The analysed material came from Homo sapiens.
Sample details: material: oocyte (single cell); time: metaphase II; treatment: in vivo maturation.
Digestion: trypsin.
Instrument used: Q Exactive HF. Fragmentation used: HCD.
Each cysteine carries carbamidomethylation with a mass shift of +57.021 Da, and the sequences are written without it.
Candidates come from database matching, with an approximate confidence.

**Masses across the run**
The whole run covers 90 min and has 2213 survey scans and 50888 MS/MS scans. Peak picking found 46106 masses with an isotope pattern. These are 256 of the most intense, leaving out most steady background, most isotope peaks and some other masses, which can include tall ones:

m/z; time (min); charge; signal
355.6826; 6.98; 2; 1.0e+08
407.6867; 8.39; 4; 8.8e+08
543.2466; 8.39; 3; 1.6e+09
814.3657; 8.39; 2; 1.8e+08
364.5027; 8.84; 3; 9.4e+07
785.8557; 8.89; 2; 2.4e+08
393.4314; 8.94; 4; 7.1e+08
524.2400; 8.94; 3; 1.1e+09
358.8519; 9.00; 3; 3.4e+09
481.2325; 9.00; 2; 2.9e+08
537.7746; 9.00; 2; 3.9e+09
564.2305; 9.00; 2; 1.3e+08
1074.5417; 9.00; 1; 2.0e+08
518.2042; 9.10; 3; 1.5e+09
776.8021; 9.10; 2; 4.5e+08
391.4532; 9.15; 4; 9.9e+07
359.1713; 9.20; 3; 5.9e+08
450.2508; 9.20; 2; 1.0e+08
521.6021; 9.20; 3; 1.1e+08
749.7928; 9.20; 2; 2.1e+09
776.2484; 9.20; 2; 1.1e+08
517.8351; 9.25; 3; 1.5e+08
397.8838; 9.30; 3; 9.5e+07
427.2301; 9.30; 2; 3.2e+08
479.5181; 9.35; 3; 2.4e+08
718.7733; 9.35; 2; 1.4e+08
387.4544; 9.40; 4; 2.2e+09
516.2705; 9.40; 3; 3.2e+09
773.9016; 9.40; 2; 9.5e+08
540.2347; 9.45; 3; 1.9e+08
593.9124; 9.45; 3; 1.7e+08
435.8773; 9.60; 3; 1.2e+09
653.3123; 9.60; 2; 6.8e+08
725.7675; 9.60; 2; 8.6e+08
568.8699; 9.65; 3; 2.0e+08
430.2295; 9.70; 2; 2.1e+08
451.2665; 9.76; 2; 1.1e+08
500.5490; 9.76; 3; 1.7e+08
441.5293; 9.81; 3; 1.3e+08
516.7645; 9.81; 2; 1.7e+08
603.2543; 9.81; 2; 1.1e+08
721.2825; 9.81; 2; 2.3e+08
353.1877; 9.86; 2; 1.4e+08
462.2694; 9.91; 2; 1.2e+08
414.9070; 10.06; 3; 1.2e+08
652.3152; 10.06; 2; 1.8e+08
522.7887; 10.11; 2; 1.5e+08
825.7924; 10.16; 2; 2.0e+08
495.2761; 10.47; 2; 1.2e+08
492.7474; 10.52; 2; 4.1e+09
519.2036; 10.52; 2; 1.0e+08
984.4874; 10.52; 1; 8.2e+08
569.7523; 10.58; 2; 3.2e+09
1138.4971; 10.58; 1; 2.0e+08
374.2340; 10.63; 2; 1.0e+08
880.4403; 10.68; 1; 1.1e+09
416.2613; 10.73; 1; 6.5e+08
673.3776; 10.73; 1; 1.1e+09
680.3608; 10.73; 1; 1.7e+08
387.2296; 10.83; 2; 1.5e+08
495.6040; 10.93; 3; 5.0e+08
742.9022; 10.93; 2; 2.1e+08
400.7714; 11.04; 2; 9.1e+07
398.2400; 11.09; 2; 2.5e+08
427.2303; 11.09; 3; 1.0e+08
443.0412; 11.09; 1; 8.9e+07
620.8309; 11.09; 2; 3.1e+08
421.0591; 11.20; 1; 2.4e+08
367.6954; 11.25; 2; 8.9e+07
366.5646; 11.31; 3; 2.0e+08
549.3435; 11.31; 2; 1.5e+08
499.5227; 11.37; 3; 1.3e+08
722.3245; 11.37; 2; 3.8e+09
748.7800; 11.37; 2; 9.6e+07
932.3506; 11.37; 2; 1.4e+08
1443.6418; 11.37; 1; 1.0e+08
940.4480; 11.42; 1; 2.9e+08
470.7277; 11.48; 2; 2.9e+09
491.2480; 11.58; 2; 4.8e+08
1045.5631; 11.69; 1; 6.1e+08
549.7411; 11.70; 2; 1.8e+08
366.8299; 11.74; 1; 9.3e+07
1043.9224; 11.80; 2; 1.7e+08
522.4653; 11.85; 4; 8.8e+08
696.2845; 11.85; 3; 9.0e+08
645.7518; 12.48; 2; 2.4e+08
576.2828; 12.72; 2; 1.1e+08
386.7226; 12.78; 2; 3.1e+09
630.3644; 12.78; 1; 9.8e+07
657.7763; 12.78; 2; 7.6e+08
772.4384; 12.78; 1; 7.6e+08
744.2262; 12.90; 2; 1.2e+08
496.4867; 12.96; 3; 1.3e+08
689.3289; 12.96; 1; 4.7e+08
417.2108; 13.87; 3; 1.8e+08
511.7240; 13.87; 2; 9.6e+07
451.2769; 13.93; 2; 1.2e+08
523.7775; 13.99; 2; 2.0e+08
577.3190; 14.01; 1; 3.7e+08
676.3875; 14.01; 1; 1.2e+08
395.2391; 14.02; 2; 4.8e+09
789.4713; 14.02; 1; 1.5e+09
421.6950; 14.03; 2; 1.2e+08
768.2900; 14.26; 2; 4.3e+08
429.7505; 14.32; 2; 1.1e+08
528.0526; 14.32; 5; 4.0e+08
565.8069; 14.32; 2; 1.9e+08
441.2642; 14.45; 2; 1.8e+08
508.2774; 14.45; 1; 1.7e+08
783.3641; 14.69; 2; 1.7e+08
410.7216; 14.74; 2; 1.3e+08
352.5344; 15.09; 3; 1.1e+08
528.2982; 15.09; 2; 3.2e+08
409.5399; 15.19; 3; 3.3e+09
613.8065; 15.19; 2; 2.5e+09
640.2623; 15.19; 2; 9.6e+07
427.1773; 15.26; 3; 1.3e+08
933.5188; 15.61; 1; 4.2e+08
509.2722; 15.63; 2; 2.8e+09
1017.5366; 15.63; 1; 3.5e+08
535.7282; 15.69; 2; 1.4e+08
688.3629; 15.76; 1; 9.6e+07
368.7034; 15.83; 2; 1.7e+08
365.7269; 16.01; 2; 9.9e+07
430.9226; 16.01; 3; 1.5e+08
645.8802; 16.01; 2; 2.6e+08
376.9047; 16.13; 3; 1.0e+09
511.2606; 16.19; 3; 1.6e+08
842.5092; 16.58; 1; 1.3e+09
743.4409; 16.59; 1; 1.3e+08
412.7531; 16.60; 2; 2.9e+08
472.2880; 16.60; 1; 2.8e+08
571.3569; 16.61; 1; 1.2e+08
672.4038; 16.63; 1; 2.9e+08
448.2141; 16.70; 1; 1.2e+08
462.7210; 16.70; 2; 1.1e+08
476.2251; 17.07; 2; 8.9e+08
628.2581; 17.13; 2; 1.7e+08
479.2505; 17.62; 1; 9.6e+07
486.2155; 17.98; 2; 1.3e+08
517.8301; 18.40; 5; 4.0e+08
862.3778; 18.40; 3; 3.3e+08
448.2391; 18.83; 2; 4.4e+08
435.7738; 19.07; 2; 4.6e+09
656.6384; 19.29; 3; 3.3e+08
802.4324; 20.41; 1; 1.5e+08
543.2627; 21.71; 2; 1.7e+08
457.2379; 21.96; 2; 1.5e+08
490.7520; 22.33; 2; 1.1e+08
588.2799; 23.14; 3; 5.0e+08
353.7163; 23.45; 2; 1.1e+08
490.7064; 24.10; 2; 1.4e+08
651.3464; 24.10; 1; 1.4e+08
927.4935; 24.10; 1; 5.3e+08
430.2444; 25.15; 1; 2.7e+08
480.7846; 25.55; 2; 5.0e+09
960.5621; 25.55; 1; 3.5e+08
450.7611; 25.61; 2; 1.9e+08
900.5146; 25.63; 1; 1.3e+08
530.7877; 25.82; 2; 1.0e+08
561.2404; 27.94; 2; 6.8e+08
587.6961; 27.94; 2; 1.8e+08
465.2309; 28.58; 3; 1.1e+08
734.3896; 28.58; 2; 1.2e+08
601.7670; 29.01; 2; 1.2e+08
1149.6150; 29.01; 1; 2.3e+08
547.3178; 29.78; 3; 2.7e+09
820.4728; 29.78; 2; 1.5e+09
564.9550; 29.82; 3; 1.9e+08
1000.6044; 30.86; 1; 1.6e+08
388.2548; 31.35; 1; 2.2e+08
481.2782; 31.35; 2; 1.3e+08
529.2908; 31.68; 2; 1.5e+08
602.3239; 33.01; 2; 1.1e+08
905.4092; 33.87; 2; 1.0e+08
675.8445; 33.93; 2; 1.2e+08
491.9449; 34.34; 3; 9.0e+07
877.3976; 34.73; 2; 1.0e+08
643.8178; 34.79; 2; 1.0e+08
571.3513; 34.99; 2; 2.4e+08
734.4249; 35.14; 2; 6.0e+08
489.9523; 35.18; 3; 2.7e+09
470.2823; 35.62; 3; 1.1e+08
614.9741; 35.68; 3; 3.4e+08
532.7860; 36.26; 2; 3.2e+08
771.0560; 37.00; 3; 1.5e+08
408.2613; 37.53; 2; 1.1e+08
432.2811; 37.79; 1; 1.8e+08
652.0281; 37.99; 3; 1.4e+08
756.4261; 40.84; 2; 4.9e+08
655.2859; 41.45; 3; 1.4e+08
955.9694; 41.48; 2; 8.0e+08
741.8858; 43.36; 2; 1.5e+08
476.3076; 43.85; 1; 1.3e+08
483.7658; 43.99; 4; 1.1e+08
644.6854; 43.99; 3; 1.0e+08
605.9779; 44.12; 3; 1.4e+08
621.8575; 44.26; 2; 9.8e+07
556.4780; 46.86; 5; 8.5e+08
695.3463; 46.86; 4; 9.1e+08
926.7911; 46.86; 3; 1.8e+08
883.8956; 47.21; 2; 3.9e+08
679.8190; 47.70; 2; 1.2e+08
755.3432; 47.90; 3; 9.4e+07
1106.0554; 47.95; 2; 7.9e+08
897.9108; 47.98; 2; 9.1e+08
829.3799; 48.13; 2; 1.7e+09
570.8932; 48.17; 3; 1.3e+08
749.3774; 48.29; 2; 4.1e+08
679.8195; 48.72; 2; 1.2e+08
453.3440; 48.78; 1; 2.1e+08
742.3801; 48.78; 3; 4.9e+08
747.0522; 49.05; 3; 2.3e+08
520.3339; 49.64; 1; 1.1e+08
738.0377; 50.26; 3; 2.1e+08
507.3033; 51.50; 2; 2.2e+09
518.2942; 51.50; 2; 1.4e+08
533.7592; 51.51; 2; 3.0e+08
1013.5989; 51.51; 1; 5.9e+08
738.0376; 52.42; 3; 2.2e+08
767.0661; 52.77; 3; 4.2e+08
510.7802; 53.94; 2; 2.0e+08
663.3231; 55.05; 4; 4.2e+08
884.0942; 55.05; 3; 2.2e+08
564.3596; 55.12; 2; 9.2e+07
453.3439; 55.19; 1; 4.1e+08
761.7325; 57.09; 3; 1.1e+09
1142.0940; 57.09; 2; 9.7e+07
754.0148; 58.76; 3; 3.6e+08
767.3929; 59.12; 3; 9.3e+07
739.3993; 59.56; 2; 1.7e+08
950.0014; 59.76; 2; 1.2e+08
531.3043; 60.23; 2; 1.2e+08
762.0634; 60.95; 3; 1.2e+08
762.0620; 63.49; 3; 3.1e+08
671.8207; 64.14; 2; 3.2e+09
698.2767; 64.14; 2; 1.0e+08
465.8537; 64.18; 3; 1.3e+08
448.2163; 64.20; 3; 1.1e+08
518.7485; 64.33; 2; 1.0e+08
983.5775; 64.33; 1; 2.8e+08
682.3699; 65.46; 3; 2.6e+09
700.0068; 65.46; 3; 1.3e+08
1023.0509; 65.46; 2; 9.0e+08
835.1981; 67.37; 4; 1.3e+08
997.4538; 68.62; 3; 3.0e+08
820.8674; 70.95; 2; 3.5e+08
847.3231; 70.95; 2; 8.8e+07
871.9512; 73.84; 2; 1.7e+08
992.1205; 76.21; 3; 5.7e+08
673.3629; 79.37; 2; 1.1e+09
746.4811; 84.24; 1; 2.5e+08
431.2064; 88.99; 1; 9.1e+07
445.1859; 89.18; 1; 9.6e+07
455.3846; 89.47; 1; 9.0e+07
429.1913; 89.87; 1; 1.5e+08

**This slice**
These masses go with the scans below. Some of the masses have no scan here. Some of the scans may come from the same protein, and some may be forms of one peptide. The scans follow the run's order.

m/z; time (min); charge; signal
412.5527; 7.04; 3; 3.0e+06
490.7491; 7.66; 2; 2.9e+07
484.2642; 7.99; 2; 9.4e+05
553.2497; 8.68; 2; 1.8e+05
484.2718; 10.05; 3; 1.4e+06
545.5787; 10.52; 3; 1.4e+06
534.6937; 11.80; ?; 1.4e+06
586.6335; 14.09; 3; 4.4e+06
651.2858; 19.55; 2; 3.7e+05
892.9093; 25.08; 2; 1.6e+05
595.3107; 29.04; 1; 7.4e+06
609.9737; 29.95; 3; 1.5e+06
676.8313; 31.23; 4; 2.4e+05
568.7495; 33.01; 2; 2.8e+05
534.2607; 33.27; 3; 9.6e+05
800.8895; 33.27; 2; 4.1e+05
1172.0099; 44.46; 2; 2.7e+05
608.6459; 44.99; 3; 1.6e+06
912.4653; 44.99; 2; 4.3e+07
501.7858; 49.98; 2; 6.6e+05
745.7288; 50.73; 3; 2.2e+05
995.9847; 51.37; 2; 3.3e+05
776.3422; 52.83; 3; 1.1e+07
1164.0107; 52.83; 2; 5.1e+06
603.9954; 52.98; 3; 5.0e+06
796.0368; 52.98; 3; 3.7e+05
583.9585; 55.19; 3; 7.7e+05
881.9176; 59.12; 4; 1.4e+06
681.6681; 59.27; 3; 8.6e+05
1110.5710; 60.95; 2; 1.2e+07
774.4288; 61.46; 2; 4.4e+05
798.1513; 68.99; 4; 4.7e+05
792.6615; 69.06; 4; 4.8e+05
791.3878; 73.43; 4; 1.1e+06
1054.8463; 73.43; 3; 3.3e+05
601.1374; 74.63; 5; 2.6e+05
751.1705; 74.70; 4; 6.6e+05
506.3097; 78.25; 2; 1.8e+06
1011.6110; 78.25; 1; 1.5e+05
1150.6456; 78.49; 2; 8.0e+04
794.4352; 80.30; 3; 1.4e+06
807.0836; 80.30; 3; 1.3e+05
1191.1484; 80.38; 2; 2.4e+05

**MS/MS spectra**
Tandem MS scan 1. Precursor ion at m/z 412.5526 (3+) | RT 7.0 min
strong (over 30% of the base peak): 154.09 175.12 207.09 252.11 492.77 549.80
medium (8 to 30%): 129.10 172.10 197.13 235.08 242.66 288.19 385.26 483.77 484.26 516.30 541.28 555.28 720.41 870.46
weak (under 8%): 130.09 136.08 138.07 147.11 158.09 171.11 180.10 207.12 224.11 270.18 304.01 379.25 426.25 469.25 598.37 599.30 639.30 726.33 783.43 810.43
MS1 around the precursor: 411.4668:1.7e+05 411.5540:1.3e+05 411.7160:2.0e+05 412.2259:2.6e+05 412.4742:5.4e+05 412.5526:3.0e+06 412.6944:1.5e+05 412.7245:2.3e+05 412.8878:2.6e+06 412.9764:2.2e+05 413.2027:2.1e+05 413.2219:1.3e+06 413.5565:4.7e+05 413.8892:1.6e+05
Matched peaks:
158.09: y1-NH3
175.12: y1
224.11: a2
235.08: b2-NH3
252.11: b2
469.25: PSQR internal
483.77: y8-H2O++
484.26: y8-NH3++
492.77: y8++
516.30: y4
541.28: y9-NH3++
549.80: y9++
783.43: y6-NH3
870.46: y7-NH3
Interpretation: HNPSQRPMLR
Estimated probability: 0.90
Protein: Aurora kinase A (AURKA, O14965)

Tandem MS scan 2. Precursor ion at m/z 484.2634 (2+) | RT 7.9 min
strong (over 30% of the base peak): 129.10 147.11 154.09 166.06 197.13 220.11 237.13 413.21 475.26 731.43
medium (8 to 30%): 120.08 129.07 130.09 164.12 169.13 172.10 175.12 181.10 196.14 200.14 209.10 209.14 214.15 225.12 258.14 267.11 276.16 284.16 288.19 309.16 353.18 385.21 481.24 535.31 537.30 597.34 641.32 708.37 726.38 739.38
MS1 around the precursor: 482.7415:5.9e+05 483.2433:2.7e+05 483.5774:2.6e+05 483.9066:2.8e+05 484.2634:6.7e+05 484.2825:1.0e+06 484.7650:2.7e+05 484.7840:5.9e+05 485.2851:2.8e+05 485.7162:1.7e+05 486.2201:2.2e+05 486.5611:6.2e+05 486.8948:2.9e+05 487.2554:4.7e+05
Matched peaks:
129.10: y1-H2O
130.09: y1-NH3
147.11: y1
214.15: a2
225.12: b2-NH3
258.14: y2-H2O
276.16: y2
353.18: b3-H2O
413.21: y3
475.26: parent-H2O++
537.30: b5-H2O
597.34: y5
708.37: y6-H2O
726.38: y6
Interpretation: QLEIAHEK
Estimated probability: 0.99
Protein: Alpha-2-macroglobulin receptor-associated protein (LRPAP1, P30533)

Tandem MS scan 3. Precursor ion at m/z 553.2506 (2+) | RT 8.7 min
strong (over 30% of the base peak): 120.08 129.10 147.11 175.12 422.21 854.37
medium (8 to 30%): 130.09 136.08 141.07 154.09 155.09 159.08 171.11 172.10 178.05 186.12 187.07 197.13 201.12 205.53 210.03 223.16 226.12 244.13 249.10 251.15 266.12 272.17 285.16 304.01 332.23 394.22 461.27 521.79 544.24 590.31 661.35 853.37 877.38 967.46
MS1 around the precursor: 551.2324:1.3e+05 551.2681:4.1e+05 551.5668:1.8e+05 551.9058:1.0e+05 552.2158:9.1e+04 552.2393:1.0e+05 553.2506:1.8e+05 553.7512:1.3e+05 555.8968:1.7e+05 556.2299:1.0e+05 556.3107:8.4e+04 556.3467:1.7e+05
Matched peaks:
120.08: imm. F
175.12: y1
201.12: a2
544.24: parent-H2O++
877.38: y7
Interpretation: VEDFDHTSR
Estimated probability: 0.65
Runners-up: other (prob. 0.35)
Protein: OTU domain-containing protein 4 (OTUD4, Q01804), if the peptide is right

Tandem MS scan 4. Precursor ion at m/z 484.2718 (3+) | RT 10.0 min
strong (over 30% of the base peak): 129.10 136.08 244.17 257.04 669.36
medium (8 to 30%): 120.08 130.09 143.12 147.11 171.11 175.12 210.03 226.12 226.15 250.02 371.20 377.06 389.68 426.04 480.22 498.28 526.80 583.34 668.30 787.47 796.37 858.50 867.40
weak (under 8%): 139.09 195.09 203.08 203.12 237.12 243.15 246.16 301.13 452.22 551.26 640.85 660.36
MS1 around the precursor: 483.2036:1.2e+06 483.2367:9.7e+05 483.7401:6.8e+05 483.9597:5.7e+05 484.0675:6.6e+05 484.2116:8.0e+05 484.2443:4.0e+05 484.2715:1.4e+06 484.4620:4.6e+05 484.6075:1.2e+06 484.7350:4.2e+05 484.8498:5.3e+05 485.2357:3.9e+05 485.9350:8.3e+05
Matched peaks:
129.10: y1-H2O
130.09: y1-NH3
143.12: a2
147.11: y1
171.11: b2
226.15: y2-H2O
244.17: y2
498.28: y9++
526.80: y10++
583.34: y11++
640.85: y12++
660.36: y13-H2O++
669.36: y13++
787.47: y7
858.50: y8
Interpretation: IGDLGHATSINKPK
Estimated probability: 0.99
Protein: Wee1-like protein kinase 2 (WEE2, P0C1S8)

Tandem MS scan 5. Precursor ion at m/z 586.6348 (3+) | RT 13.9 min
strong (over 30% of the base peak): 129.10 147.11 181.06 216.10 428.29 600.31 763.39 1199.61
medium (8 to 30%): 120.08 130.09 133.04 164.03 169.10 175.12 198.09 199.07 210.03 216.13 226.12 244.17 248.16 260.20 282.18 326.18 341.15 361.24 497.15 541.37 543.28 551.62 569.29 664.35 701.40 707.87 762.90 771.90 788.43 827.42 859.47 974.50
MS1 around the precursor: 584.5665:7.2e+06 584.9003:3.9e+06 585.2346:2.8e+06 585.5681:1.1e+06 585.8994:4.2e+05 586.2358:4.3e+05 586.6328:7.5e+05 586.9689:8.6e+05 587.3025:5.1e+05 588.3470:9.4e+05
Matched peaks:
129.10: y1-H2O
130.09: y1-NH3
133.04: imm. C(cam)
147.11: y1
169.10: PA internal
198.09: b2-H2O
199.07: b2-NH3
216.10: b2
216.13: SK internal
226.12: PQ internal
260.20: y2
282.18: LPA internal
341.15: PQD internal
428.29: y4
541.37: y5
600.31: y11++
664.35: y12++
701.40: y6
707.87: y13++
762.90: y14-H2O++
763.39: y14-NH3++
771.90: y14++
788.43: y7
827.42: y15-NH3++
859.47: y8
974.50: y9
1199.61: y11
Interpretation: SQQSKPQDASCLPALK
Estimated probability: 0.99
Protein: Presequence protease, mitochondrial (PITRM1, Q5JRX3)

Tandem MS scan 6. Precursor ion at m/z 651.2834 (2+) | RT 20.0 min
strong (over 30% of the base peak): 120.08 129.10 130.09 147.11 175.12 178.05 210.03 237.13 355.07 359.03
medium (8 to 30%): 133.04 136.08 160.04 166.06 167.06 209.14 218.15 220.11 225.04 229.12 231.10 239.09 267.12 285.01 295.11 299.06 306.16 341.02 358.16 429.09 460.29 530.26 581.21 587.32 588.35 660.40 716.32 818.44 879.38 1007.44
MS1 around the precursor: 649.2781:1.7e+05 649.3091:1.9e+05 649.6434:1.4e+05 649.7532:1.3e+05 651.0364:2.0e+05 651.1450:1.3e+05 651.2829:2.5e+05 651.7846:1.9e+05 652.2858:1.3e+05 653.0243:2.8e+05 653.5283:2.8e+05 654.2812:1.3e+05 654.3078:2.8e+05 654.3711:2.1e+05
Matched peaks:
120.08: imm. F
136.08: imm. Y
175.12: y1
267.12: a2
295.11: b2
530.26: y4
716.32: y6
879.38: y7
1007.44: y9
Interpretation: M[Oxidation]FGAYGEPEER
Estimated probability: 0.90
Protein: Transducin-like enhancer protein 7 (TLE7, A0A1W2PR48)

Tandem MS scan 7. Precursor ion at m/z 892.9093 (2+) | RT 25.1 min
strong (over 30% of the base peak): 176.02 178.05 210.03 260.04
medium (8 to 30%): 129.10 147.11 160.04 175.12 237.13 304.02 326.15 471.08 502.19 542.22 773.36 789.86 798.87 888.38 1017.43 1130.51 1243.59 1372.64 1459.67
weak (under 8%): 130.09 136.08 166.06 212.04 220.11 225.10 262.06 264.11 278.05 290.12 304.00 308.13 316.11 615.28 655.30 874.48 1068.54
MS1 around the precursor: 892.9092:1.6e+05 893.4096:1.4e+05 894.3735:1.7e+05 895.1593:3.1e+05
Matched peaks:
136.08: imm. Y
175.12: y1
308.13: b3-H2O
326.15: b3
542.22: b5
655.30: b6
773.36: y6
789.86: y13-H2O++
798.87: y13++
888.38: y7
1017.43: y8
1130.51: y9
1243.59: y10
1372.64: y11
1459.67: y12
Interpretation: STHSELLEDYYQSGR
Estimated probability: 0.99
Protein: ATP-binding cassette sub-family D member 3 (ABCD3, P28288)

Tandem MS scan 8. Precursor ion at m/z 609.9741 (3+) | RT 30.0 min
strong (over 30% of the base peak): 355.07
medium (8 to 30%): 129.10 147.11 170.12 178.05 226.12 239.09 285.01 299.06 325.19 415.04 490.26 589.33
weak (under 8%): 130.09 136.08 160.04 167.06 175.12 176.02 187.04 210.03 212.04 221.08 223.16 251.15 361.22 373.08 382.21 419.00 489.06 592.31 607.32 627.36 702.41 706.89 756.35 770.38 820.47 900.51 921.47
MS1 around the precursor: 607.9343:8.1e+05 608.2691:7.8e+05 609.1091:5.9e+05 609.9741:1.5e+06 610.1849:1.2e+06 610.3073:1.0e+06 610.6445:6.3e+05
Matched peaks:
129.10: y1-H2O
130.09: y1-NH3
136.08: imm. Y
147.11: y1
223.16: a2
251.15: b2
607.32: b5
756.35: b13++
770.38: b6
921.47: y9
Interpretation: HLNLEYHSSMIADAVK
Estimated probability: 0.90
Protein: Isocitrate dehydrogenase [NAD] subunit beta, mitochondrial (IDH3B, O43837)

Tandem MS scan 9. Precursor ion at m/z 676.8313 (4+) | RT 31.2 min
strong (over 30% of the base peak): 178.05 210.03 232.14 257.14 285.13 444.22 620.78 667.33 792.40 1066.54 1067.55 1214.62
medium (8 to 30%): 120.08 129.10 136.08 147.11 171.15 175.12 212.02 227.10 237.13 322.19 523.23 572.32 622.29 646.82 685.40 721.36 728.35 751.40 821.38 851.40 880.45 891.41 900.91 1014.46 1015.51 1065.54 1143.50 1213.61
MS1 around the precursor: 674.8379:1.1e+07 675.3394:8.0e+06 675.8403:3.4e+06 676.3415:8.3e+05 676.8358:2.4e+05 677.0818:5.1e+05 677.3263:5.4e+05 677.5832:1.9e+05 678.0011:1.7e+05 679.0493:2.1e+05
Matched peaks:
136.08: imm. Y
175.12: y1
232.14: y2
444.22: y4
523.23: b5
572.32: y5
622.29: b6
646.82: y11++
685.40: y6
721.36: b7
728.35: y12++
792.40: b8
821.38: y14++
891.41: y16-H2O++
1015.51: y9
Interpretation: AGQHEVVAIGTGEYNYSQDIKPDGR
Estimated probability: 0.99
Protein: Adenosine deaminase domain-containing protein 1 (ADAD1, Q96M93)

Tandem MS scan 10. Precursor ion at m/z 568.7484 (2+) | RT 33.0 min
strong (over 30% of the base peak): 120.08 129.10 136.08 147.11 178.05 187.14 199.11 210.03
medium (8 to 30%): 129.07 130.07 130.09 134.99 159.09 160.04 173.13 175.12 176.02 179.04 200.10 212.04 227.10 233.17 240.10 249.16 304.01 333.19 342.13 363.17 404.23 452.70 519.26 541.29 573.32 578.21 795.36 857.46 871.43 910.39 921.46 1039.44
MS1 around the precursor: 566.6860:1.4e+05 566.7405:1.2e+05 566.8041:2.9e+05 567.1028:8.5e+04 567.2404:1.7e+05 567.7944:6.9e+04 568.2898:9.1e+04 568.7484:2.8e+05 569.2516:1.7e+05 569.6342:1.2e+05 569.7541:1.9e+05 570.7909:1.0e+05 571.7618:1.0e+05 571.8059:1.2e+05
Matched peaks:
120.08: imm. F
129.10: y1-H2O
130.09: y1-NH3
147.11: y1
159.09: imm. W
199.11: a2
227.10: b2
333.19: y2
342.13: b3
404.23: y3
519.26: y4
795.36: y6
910.39: y7
1039.44: y8
Interpretation: PEDFEDAWK
Estimated probability: 0.99
Protein: Transducin-like enhancer protein 6 (TLE6, Q9H808)

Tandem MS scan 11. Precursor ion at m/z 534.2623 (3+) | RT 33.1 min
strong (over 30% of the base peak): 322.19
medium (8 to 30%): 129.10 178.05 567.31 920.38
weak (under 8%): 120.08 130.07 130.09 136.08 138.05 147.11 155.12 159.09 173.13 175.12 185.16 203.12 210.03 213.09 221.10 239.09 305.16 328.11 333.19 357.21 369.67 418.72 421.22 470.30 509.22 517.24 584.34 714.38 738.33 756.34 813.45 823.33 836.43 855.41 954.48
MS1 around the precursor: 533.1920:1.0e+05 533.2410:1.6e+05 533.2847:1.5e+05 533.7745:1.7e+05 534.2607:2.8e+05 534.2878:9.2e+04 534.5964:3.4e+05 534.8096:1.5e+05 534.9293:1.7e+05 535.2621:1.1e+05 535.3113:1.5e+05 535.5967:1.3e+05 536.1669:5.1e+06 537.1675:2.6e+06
Matched peaks:
129.10: y1-H2O
130.09: y1-NH3
147.11: y1
159.09: imm. W
328.11: PDD internal
333.19: y2
357.21: b3
470.30: b4
509.22: y8++
567.31: b5-NH3
584.34: b5
823.33: y6
920.38: y7
Interpretation: KVEINPPDDMEWK
Estimated probability: 0.99
Protein: Protein SGT1 homolog (SUGT1, Q9Y2Z0)

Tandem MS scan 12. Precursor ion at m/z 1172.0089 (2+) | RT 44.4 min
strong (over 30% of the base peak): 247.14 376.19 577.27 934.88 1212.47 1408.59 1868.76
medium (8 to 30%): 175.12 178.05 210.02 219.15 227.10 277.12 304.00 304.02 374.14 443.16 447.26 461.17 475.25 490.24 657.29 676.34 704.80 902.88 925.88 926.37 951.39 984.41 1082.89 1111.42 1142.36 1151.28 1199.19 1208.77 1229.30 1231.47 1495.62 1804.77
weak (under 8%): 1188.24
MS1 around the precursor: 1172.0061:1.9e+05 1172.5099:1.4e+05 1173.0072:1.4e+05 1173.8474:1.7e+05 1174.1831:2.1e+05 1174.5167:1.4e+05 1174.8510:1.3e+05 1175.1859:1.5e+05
Matched peaks:
175.12: y1
219.15: a2
227.10: PE internal
247.14: b2
277.12: FE internal
374.14: PEM[Oxidation] internal
376.19: b3
447.26: a4
461.17: PEM[Oxidation]S internal
475.25: b4
490.24: y4
577.27: y5
657.29: PEM[Oxidation]SPV internal
676.34: y6
704.80: y12++
902.88: y16-CH4SO++
925.88: y16-H2O++
926.37: y16-NH3++
934.88: y16++
951.39: y8
984.41: y17++
1111.42: y9
1212.47: y10
1408.59: y12
1495.62: y13
1804.77: y16-CH4SO
1868.76: y16
Interpretation: VFEVPEM[Oxidation]SPVTCCDVSSNNR
Estimated probability: 0.99
Protein: Transducin-like enhancer protein 6 (TLE6, Q9H808)

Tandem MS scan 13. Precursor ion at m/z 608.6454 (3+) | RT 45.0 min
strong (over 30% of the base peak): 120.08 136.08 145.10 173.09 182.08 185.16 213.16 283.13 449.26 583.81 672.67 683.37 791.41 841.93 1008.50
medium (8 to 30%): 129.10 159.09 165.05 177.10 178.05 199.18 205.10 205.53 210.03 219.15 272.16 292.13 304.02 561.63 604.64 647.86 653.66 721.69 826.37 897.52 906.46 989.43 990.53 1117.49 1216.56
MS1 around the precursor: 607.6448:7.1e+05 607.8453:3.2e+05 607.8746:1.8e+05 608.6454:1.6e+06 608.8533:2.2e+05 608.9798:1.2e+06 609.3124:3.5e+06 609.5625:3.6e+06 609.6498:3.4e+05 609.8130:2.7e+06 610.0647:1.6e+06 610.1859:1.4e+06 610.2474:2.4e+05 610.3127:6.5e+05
Matched peaks:
136.08: imm. Y
182.08: y1
185.16: a2
213.16: b2
283.13: y2
Interpretation: LVVTGSGEHASVYQITY
Estimated probability: 0.60
Runners-up: other (prob. 0.40)
Protein: Transducin-like enhancer protein 6 (TLE6, Q9H808), if the peptide is right

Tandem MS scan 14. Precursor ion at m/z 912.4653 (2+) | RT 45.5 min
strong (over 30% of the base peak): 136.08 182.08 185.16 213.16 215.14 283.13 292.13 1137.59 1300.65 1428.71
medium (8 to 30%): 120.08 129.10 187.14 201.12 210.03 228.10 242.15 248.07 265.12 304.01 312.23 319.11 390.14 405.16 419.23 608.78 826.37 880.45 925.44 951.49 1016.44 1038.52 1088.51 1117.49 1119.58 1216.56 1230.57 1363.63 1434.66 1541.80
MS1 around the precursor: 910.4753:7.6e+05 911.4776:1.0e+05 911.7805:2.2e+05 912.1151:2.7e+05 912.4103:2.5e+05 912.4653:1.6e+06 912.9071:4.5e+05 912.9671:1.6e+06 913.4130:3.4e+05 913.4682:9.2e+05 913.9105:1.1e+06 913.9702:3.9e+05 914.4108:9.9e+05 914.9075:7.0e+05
Matched peaks:
136.08: imm. Y
182.08: y1
185.16: a2
187.14: IT-CO internal
201.12: VT internal
213.16: b2
215.14: IT internal
242.15: QI internal
265.12: y2-H2O
283.13: y2
292.13: YQ internal
312.23: b3
880.45: b9
951.49: b10
1038.52: b11
1119.58: b12-H2O
1137.59: b12
1300.65: b13
1428.71: b14
1541.80: b15
Interpretation: LVVTGSGEHASVYQITY
Estimated probability: 0.99
Protein: Transducin-like enhancer protein 6 (TLE6, Q9H808)

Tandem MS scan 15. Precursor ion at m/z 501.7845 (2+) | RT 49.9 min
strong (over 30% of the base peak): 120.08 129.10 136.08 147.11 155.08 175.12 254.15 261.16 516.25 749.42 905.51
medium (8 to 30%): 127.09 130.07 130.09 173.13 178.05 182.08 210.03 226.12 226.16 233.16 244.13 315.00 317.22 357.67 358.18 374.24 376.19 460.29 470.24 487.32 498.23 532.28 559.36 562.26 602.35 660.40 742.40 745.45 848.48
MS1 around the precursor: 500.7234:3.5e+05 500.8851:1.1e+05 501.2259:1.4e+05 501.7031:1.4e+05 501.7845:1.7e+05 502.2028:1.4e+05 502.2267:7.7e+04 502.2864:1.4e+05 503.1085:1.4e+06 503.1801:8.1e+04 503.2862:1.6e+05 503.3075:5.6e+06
Matched peaks:
120.08: imm. F
127.09: a2
129.10: y1-H2O
130.09: y1-NH3
147.11: y1
155.08: b2
226.16: a3
244.13: y2-NH3
254.15: b3
261.16: y2
374.24: y3
376.19: FDL internal
487.32: y4
498.23: b5-H2O
516.25: b5
602.35: y5
749.42: y6
848.48: y7
905.51: y8
Interpretation: PGVFDLINK
Estimated probability: 0.99
Protein: Enoyl-CoA delta isomerase 2 (ECI2, O75521)

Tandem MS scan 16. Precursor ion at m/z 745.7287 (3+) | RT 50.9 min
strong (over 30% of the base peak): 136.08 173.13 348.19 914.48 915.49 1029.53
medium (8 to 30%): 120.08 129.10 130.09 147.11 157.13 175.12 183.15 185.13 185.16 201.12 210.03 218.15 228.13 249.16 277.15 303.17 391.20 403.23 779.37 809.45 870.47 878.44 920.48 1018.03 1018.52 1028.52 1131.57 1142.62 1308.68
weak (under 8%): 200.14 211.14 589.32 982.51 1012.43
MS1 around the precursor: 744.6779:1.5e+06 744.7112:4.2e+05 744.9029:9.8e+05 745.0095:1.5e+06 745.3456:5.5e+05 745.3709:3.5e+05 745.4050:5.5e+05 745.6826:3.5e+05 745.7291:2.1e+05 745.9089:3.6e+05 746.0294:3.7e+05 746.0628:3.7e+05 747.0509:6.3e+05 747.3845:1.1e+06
Matched peaks:
136.08: imm. Y
173.13: a2
175.12: y1
201.12: b2
920.48: y8
982.51: y17++
1018.03: y18++
1018.52: y18++ isotope
1308.68: y11
Interpretation: SLANNSINLPYKDLTSEVTR
Estimated probability: 0.90
Protein: Myocilin opposite strand protein (MYOCOS, A0A1B0GUC4)
Probable co-eluting peptide: LAYINPDLALEEK [z=2] - y1 147.11, b2 185.13, b3 348.19, y5 589.32, y8 914.48, y9 1028.52

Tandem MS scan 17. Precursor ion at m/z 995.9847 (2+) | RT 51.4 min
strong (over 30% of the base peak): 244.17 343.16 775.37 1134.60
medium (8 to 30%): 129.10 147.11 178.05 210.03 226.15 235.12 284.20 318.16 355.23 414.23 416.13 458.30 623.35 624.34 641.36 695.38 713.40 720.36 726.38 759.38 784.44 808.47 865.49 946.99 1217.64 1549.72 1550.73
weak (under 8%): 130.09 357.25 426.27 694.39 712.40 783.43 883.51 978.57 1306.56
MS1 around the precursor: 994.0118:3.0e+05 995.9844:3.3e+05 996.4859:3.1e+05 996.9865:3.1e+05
Matched peaks:
129.10: y1-H2O
130.09: y1-NH3
147.11: y1
226.15: y2-H2O
235.12: PH internal
244.17: y2
343.16: b3
357.25: y3
416.13: PHT[Phospho] internal
458.30: y4
726.38: y13-H3PO4++
759.38: b7-H3PO4
775.37: y13++
946.99: parent-H3PO4++
1134.60: y10
1217.64: y11-H3PO4
1549.72: y13
1550.73: y13 isotope
Interpretation: LDNVPHT[Phospho]PSSYIETLPK
Estimated probability: 0.99
Protein: Nucleosome assembly protein 1-like 4 (NAP1L4, Q99733)

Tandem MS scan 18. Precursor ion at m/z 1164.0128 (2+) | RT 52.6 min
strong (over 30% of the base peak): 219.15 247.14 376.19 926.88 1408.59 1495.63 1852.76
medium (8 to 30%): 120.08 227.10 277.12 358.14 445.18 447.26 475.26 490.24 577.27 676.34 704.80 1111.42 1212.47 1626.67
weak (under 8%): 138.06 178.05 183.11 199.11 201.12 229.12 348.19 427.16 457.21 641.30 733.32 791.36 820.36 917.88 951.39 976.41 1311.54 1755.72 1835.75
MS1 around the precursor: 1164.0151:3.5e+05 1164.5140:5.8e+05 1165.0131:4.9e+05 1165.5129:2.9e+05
Compared with scan 12, this peptide measures about 15.99 Da lighter. Shared peaks include that scan's y5, y6, y8, y9, y10, y12, y12++ and y13. Shifted by that mass, divided by the ion's charge: scan 12's y16 to 1852.76, y16++ to 926.88, y17++ to 976.41.
Matched peaks:
120.08: imm. F
183.11: VT-H2O internal
199.11: PE-CO internal
201.12: VT internal
219.15: a2
227.10: PE internal
229.12: EV internal
247.14: b2
277.12: FE internal
348.19: a3
358.14: PEM internal
376.19: b3
445.18: PEMS internal
447.26: a4
457.21: VPEM internal
475.26: b4
490.24: y4
577.27: y5
641.30: PEMSPV internal
676.34: y6
704.80: y12++
791.36: y7
917.88: y16-H2O++
926.88: y16++
951.39: y8
976.41: y17++
1111.42: y9
1212.47: y10
1311.54: y11
1408.59: y12
1495.63: y13
1626.67: y14
1755.72: y15
1852.76: y16
Interpretation: VFEVPEMSPVTCCDVSSNNR
Estimated probability: 0.99
Protein: Transducin-like enhancer protein 6 (TLE6, Q9H808)

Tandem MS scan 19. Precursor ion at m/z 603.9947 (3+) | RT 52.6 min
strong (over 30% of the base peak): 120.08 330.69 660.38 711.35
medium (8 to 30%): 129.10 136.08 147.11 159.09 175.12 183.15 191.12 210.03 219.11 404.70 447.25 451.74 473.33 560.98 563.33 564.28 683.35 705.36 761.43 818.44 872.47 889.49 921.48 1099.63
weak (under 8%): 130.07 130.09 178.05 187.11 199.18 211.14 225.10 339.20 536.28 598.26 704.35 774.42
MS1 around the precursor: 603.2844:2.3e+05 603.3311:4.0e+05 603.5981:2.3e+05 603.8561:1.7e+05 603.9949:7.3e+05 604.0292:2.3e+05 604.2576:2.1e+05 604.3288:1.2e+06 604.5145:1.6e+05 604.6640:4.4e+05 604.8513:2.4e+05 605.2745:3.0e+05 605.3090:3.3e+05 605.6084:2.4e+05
Matched peaks:
120.08: imm. F
175.12: y1
183.15: LP-CO internal
191.12: AF-CO internal
211.14: LP internal
219.11: AF internal
225.10: SH internal
330.69: y6++
339.20: PIQ internal
404.70: b7++
563.33: y5
564.28: PESHL internal
598.26: b5
660.38: y6
683.35: a6
711.35: b6
761.43: y7
774.42: y14-H2O++
872.47: y8-NH3
889.49: y8
921.48: b8
1099.63: y10
Interpretation: FPESHLPIQTPGAFLR
Estimated probability: 0.99
Protein: Transducin-like enhancer protein 6 (TLE6, Q9H808)

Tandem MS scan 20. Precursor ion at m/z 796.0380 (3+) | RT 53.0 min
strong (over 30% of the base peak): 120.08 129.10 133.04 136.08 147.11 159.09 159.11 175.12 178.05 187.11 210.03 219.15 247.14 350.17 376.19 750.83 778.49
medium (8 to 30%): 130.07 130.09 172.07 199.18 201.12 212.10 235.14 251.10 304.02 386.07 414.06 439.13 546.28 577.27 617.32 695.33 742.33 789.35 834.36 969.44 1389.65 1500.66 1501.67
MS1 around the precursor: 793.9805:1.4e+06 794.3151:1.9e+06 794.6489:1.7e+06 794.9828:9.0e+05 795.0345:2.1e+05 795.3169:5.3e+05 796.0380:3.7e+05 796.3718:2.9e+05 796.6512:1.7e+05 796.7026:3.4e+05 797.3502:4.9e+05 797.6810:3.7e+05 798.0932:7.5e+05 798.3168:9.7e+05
Matched peaks:
120.08: imm. F
136.08: imm. Y
159.11: a2
175.12: y1
187.11: b2
350.17: b3
546.28: y4
617.32: y5
695.33: y13++
834.36: y15++
969.44: y18++
1389.65: y13
Interpretation: SVYVGNVDYGGSAEELEAHFSR
Estimated probability: 0.90
Protein: Embryonic polyadenylate-binding protein 2 (PABPN1L, A6NDY0)

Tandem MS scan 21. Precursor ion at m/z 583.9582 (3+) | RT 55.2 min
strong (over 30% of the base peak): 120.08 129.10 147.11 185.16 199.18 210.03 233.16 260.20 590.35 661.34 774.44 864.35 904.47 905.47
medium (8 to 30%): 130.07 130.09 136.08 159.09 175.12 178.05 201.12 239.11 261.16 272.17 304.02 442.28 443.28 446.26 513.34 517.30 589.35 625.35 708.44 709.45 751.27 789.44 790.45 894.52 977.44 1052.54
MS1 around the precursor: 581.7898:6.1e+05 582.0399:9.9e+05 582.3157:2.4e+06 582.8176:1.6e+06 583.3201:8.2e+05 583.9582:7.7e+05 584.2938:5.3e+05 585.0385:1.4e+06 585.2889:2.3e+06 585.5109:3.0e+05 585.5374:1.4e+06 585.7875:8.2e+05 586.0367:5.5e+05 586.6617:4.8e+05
Matched peaks:
129.10: y1-H2O
130.09: y1-NH3
147.11: y1
201.12: a2
260.20: y2
446.26: y4
517.30: y5
774.44: y8
Interpretation: DIKPENLLLGSAGELK plus an iron(III) ion in place of three protons (+52.911 Da), site not determined
Estimated probability: 0.40
Runners-up: other (prob. 0.60)
Protein: Aurora kinase A (AURKA, O14965), if the peptide is right

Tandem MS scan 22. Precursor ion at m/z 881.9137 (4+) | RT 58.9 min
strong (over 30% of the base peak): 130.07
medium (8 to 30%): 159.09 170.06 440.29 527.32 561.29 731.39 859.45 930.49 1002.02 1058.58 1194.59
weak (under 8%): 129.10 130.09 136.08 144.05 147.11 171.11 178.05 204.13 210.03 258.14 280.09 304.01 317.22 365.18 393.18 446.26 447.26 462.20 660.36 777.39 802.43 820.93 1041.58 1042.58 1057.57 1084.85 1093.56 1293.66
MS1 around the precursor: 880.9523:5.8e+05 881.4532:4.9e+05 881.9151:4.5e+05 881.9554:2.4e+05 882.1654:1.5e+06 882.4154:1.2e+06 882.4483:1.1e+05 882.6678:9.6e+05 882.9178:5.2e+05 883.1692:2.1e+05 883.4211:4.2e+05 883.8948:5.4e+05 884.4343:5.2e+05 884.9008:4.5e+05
Matched peaks:
129.10: y1-H2O
130.09: y1-NH3
136.08: imm. Y
147.11: y1
159.09: imm. W
204.13: y2
317.22: y3
393.18: TYAG internal
446.26: y4
561.29: y5
660.36: y6
731.39: y7
802.43: y8
820.93: y16++
859.45: y9
930.49: y10
1002.02: y19++
1093.56: y11
1194.59: y12
1293.66: y13
Interpretation: WSGPLSLQEVDEQPQHPLHVTYAGAAVDELGK with an iron(III) ion in place of three protons (+52.911 Da); the site is not settled
Estimated probability: 0.40
Runners-up: other (prob. 0.60)
Protein: Phosphatidylethanolamine-binding protein 1 (PEBP1, P30086), if the peptide is right

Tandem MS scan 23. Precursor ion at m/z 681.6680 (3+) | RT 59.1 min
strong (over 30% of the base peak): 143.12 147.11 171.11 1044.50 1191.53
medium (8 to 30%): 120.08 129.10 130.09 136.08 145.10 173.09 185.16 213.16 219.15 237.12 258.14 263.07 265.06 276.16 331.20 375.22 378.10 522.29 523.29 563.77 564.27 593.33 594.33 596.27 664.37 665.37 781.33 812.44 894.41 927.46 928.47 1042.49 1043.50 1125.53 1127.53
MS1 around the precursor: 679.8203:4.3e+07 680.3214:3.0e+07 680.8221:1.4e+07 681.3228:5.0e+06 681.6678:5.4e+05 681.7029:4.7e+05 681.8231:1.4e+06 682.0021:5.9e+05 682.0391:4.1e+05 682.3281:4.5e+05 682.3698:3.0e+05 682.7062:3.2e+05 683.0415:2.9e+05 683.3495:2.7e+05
Matched peaks:
129.10: y1-H2O
130.09: y1-NH3
136.08: imm. Y
145.10: a2
147.11: y1
173.09: b2
781.33: y6
894.41: y7
Interpretation: TATYITELANALSYCHSK
Estimated probability: 0.60
Runners-up: other (prob. 0.40)
Protein: Aurora kinase A (AURKA, O14965), if the peptide is right

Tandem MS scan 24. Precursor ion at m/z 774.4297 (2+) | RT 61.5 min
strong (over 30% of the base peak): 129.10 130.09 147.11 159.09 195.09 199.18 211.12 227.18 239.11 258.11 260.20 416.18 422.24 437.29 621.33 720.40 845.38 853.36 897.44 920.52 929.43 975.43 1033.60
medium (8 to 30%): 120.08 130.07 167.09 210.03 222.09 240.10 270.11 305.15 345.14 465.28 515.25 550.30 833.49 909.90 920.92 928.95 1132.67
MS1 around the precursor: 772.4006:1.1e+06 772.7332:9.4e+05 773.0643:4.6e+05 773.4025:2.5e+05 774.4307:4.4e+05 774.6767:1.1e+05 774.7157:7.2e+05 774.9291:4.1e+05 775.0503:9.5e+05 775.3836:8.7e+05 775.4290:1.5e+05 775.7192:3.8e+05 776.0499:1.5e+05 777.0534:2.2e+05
Matched peaks:
120.08: imm. F
129.10: y1-H2O
130.09: y1-NH3
147.11: y1
240.10: EQ-H2O internal
258.11: EQ internal
270.11: b3-H2O
345.14: SEQ internal
416.18: b4
422.24: y3
515.25: b5
550.30: y4
621.33: y5
720.40: y6
833.49: y7
920.52: y8
1033.60: y9
1132.67: y10
Interpretation: ASEQVLSLVAQFQK
Estimated probability: 0.99
Protein: Malonyl-CoA decarboxylase, mitochondrial (MLYCD, O95822)

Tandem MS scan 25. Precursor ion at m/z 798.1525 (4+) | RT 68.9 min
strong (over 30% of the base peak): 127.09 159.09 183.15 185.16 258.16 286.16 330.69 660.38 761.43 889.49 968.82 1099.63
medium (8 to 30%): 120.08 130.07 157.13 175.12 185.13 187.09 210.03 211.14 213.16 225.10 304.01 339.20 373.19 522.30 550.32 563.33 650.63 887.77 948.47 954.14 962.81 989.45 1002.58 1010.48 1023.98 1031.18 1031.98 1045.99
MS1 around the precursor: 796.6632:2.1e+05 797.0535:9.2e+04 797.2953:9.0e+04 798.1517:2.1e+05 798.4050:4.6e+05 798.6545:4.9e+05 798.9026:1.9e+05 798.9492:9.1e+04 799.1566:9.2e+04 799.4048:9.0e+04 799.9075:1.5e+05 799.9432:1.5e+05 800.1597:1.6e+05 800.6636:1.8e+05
Matched peaks:
120.08: imm. F
159.09: imm. W
175.12: y1
183.15: LP-CO internal
211.14: LP internal
225.10: SH internal
258.16: a2
286.16: b2
330.69: y6++
339.20: PIQ internal
373.19: b3
550.32: y10++
563.33: y5
660.38: y6
761.43: y7
889.49: y8
968.82: y26+++
989.45: b17++
1002.58: y9
1045.99: b18++
1099.63: y10
Interpretation: VWSLTGQVAEDRFPESHLPIQTPGAFLR with a calcium ion in place of two protons (+37.947 Da) (unlocalised)
Estimated probability: 0.40
Runners-up: other (prob. 0.60)
Protein: Transducin-like enhancer protein 6 (TLE6, Q9H808), if the peptide is right

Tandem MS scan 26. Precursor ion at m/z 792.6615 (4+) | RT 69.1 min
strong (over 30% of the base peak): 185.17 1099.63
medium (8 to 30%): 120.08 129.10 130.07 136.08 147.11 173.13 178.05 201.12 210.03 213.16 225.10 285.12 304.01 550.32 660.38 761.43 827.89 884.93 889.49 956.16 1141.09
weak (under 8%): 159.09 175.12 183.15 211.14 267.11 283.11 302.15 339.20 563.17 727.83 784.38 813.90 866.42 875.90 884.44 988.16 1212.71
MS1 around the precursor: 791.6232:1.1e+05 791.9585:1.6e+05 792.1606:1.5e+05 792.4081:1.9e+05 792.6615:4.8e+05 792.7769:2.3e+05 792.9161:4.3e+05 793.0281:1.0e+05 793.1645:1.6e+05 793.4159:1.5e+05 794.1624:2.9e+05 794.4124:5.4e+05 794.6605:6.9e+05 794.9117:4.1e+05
Matched peaks:
120.08: imm. F
159.09: imm. W
173.13: SL-CO internal
175.12: y1
183.15: LP-CO internal
201.12: SL internal
211.14: LP internal
225.10: SH internal
302.15: b2
339.20: PIQ internal
550.32: y10++
660.38: y6
761.43: y7
866.42: b15++
889.49: y8
956.16: y26+++
1099.63: y10
1141.09: y20++
1212.71: y11
Interpretation: VW[Oxidation]SLTGQVAEDRFPESHLPIQTPGAFLR
Estimated probability: 0.40
Runners-up: other (prob. 0.60)
Protein: Transducin-like enhancer protein 6 (TLE6, Q9H808), if the peptide is right

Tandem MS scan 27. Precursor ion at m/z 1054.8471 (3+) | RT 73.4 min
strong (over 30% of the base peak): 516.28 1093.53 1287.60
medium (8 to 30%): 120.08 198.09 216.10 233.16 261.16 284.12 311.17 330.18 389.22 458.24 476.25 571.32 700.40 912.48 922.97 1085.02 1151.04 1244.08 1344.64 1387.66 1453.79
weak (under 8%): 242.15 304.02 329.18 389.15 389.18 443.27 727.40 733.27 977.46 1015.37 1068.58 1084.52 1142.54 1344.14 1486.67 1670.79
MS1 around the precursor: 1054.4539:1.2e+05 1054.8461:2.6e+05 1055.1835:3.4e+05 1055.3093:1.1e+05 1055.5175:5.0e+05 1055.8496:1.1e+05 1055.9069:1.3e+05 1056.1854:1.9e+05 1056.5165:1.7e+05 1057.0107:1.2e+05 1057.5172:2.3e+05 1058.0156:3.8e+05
Matched peaks:
120.08: imm. F
198.09: QS-H2O internal
216.10: QS internal
233.16: a2
242.15: LQ internal
261.16: b2
284.12: PDA internal
311.17: LQS-H2O internal
329.18: LQS internal
389.15: SWD internal
389.22: b3
458.24: b4-H2O
476.25: b4
516.28: y5
571.32: b5-H2O
700.40: y7
727.40: y13++
733.27: PEDFED internal
912.48: y9
922.97: y16++
1068.58: y10
1084.52: y19-H2O++
1085.02: y19-NH3++
1093.53: y19++
1142.54: y20-NH3++
1151.04: y20++
1244.08: y21++
1287.60: y22++
1344.14: y23++
1344.64: y23++ isotope
1387.66: y24++
1453.79: y13
Interpretation: FLQSISWDPEDFEDAWKRPDALPGQSK
Estimated probability: 0.99
Protein: Transducin-like enhancer protein 6 (TLE6, Q9H808)

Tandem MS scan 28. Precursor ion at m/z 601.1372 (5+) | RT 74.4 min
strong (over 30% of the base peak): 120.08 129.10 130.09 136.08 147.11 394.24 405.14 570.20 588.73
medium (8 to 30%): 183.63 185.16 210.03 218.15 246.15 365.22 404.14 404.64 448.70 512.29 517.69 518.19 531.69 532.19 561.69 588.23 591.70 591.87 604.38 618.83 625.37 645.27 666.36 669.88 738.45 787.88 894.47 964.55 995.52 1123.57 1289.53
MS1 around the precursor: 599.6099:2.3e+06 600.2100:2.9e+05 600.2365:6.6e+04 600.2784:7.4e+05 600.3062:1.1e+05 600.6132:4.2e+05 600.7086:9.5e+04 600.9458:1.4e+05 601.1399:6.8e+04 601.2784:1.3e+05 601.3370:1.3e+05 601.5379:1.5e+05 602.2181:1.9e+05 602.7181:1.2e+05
Matched peaks:
120.08: imm. F
129.10: y1-H2O
130.09: y1-NH3
147.11: y1
246.15: b5++
365.22: b8-NH3++
394.24: b4
604.38: b6
618.83: y10++
666.36: y5
669.88: b14++
894.47: y7
995.52: y8
1123.57: y9
Interpretation: KAPPPLAAALAHEAVSQLLQTDLSEFRK
Estimated probability: 0.90
Protein: Protein phosphatase 1F (PPM1F, P49593)

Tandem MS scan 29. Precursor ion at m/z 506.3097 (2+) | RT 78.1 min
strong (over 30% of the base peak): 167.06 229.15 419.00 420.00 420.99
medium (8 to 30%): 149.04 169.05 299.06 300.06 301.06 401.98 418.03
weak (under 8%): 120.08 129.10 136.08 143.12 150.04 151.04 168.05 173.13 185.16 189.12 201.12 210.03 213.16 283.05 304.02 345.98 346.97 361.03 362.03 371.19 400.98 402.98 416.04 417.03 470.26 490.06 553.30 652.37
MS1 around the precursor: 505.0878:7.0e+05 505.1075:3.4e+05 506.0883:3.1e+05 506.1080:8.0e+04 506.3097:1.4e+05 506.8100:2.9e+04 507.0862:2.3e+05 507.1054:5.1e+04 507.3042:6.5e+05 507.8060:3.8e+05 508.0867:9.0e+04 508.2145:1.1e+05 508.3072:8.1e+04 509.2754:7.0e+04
Matched peaks:
173.13: a2
201.12: b2
229.15: y2
553.30: b5-H2O
652.37: b6-H2O
Interpretation: TVLEQVLPI
Estimated probability: 0.90
Protein: DnaJ homolog subfamily B member 1 (DNAJB1, P25685)

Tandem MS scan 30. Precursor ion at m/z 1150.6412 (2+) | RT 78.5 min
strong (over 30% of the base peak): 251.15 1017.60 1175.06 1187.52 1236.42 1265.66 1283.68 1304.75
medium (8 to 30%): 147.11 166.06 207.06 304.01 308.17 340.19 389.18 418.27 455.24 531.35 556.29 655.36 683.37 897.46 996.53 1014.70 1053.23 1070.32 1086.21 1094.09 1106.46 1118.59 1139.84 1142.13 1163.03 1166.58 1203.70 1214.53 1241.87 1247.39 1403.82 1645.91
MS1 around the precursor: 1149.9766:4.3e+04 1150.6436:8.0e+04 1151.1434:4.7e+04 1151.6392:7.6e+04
Matched peaks:
147.11: y1
251.15: b2
308.17: b3
340.19: PEL internal
418.27: y4
455.24: b4
531.35: y5
556.29: b5
655.36: b6
897.46: b8
996.53: b9
1017.60: y9
1094.09: y20++
1142.13: parent-NH3++
1203.70: y11
1265.66: b12-H2O
1283.68: b12
1304.75: y12
1403.82: y13
1645.91: y15
Interpretation: IHGFTVNQVTSVPELFLTAVK
Estimated probability: 0.99
Protein: Presequence protease, mitochondrial (PITRM1, Q5JRX3)

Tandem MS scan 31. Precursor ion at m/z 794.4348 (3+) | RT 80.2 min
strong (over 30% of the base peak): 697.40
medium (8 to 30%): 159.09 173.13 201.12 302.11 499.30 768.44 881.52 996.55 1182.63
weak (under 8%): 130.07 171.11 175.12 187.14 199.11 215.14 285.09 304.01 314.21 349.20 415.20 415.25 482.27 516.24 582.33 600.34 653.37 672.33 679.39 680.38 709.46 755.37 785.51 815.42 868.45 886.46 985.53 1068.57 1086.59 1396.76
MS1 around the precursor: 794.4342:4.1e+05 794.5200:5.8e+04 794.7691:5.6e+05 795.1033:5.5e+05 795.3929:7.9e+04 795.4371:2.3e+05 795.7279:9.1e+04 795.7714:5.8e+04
Matched peaks:
159.09: imm. W
171.11: AV internal
173.13: a2
175.12: y1
187.14: IT-CO internal
199.11: PT internal
201.12: b2
215.14: IT internal
302.11: WD internal
314.21: b3
349.20: y6++
415.20: LWD internal
415.25: b4
482.27: y4-NH3
499.30: y4
516.24: TLWD internal
582.33: b7-H2O
600.34: b7
679.39: y6-H2O
680.38: y6-NH3
697.40: y6
768.44: y7
815.42: b9
868.45: b10-H2O
881.52: y8
886.46: b10
985.53: b11
996.55: y9
1068.57: b12-H2O
1086.59: b12
1182.63: y10
1396.76: y12
Interpretation: SLITGGASQAVTLWDLAPTPQVR
Estimated probability: 0.99
Protein: Transducin-like enhancer protein 7 (TLE7, A0A1W2PR48)

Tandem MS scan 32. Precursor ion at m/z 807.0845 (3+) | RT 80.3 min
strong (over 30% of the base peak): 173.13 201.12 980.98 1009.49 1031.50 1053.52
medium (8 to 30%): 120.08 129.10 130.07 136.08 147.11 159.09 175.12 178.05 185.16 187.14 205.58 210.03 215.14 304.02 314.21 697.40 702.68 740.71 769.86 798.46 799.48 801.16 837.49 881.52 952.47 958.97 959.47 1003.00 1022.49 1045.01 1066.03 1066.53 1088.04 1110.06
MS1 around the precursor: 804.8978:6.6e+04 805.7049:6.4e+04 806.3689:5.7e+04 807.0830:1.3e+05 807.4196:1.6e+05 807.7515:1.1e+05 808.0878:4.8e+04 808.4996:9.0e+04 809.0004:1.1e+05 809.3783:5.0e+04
Matched peaks:
159.09: imm. W
173.13: a2
175.12: y1
187.14: IT-CO internal
201.12: b2
215.14: IT internal
314.21: b3
697.40: y6
702.68: y20+++
881.52: y8
1003.00: y19++
1045.01: y20-NH3++
1053.52: y20++
1110.06: y21++
Interpretation: SLITGGASQAVTLWDLAPTPQVR + a calcium ion in place of two protons (+37.947 Da) (site open)
Estimated probability: 0.40
Runners-up: other (prob. 0.60)
Protein: Transducin-like enhancer protein 7 (TLE7, A0A1W2PR48), if the peptide is right

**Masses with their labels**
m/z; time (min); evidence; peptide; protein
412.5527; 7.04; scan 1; HNPSQRPMLR; AURKA
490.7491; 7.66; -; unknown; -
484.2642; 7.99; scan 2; QLEIAHEK; LRPAP1
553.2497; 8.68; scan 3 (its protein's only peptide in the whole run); VEDFDHTSR (uncertain); OTUD4, if the peptide is right (rests on one peptide)
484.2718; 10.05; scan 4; IGDLGHATSINKPK; WEE2
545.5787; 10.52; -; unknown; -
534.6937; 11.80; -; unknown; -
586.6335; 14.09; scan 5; SQQSKPQDASCLPALK; PITRM1
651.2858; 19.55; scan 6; M[Oxidation]FGAYGEPEER; TLE7
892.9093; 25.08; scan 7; STHSELLEDYYQSGR; ABCD3
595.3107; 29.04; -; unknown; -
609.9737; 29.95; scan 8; HLNLEYHSSMIADAVK; IDH3B
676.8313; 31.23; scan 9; AGQHEVVAIGTGEYNYSQDIKPDGR; ADAD1
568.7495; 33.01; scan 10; PEDFEDAWK; TLE6
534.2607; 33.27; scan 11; KVEINPPDDMEWK; SUGT1
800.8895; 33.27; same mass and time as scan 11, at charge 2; KVEINPPDDMEWK; SUGT1
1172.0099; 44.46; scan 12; VFEVPEM[Oxidation]SPVTCCDVSSNNR; TLE6
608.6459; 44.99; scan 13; LVVTGSGEHASVYQITY (uncertain); TLE6, if the peptide is right
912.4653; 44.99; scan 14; LVVTGSGEHASVYQITY; TLE6
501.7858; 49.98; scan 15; PGVFDLINK; ECI2
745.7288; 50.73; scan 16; SLANNSINLPYKDLTSEVTR; MYOCOS
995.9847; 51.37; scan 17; LDNVPHT[Phospho]PSSYIETLPK; NAP1L4
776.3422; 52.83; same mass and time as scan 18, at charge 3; VFEVPEMSPVTCCDVSSNNR; TLE6
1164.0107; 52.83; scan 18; VFEVPEMSPVTCCDVSSNNR; TLE6
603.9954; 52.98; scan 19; FPESHLPIQTPGAFLR; TLE6
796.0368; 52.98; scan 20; SVYVGNVDYGGSAEELEAHFSR; PABPN1L
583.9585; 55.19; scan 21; DIKPENLLLGSAGELK + an iron(III) ion in place of three protons (+52.911 Da) (site open) (only a guess); AURKA, if the peptide is right
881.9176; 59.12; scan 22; WSGPLSLQEVDEQPQHPLHVTYAGAAVDELGK plus an iron(III) ion in place of three protons (+52.911 Da), site not determined (only a guess); PEBP1, if the peptide is right
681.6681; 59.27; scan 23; TATYITELANALSYCHSK (uncertain); AURKA, if the peptide is right
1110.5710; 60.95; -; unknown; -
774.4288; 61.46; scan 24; ASEQVLSLVAQFQK; MLYCD
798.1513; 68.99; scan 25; VWSLTGQVAEDRFPESHLPIQTPGAFLR + a calcium ion in place of two protons (+37.947 Da) (site open) (only a guess); TLE6, if the peptide is right
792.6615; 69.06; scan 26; VW[Oxidation]SLTGQVAEDRFPESHLPIQTPGAFLR (only a guess); TLE6, if the peptide is right
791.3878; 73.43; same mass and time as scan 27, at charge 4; FLQSISWDPEDFEDAWKRPDALPGQSK; TLE6
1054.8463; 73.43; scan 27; FLQSISWDPEDFEDAWKRPDALPGQSK; TLE6
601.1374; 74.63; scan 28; KAPPPLAAALAHEAVSQLLQTDLSEFRK; PPM1F
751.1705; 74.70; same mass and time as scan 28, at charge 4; KAPPPLAAALAHEAVSQLLQTDLSEFRK; PPM1F
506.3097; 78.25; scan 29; TVLEQVLPI; DNAJB1
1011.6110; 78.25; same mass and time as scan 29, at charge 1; TVLEQVLPI; DNAJB1
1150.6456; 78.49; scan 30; IHGFTVNQVTSVPELFLTAVK; PITRM1
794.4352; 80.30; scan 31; SLITGGASQAVTLWDLAPTPQVR; TLE7
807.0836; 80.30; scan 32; SLITGGASQAVTLWDLAPTPQVR, carrying a calcium ion in place of two protons (+37.947 Da) at an undetermined site (only a guess); TLE7, if the peptide is right
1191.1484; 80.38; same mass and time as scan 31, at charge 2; SLITGGASQAVTLWDLAPTPQVR; TLE7

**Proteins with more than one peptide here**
- Scans 5 and 30: 2 peptides of Presequence protease, mitochondrial (PITRM1, Q5JRX3). These scans cover residues 46-66 and 546-561 of its 1037 residues.
- Scans 6 and 31: 2 peptides of Transducin-like enhancer protein 7 (TLE7, A0A1W2PR48). These scans cover residues 12-22 and 220-242 of its 441 residues. Scan 32 may belong here too.
- Scans 10, 12, 14, 18, 19 and 27: 5 peptides of Transducin-like enhancer protein 6 (TLE6, Q9H808). These scans cover residues 243-269, 323-338 and 536-572 of its 572 residues. Scans 13, 25 and 26 may belong here too.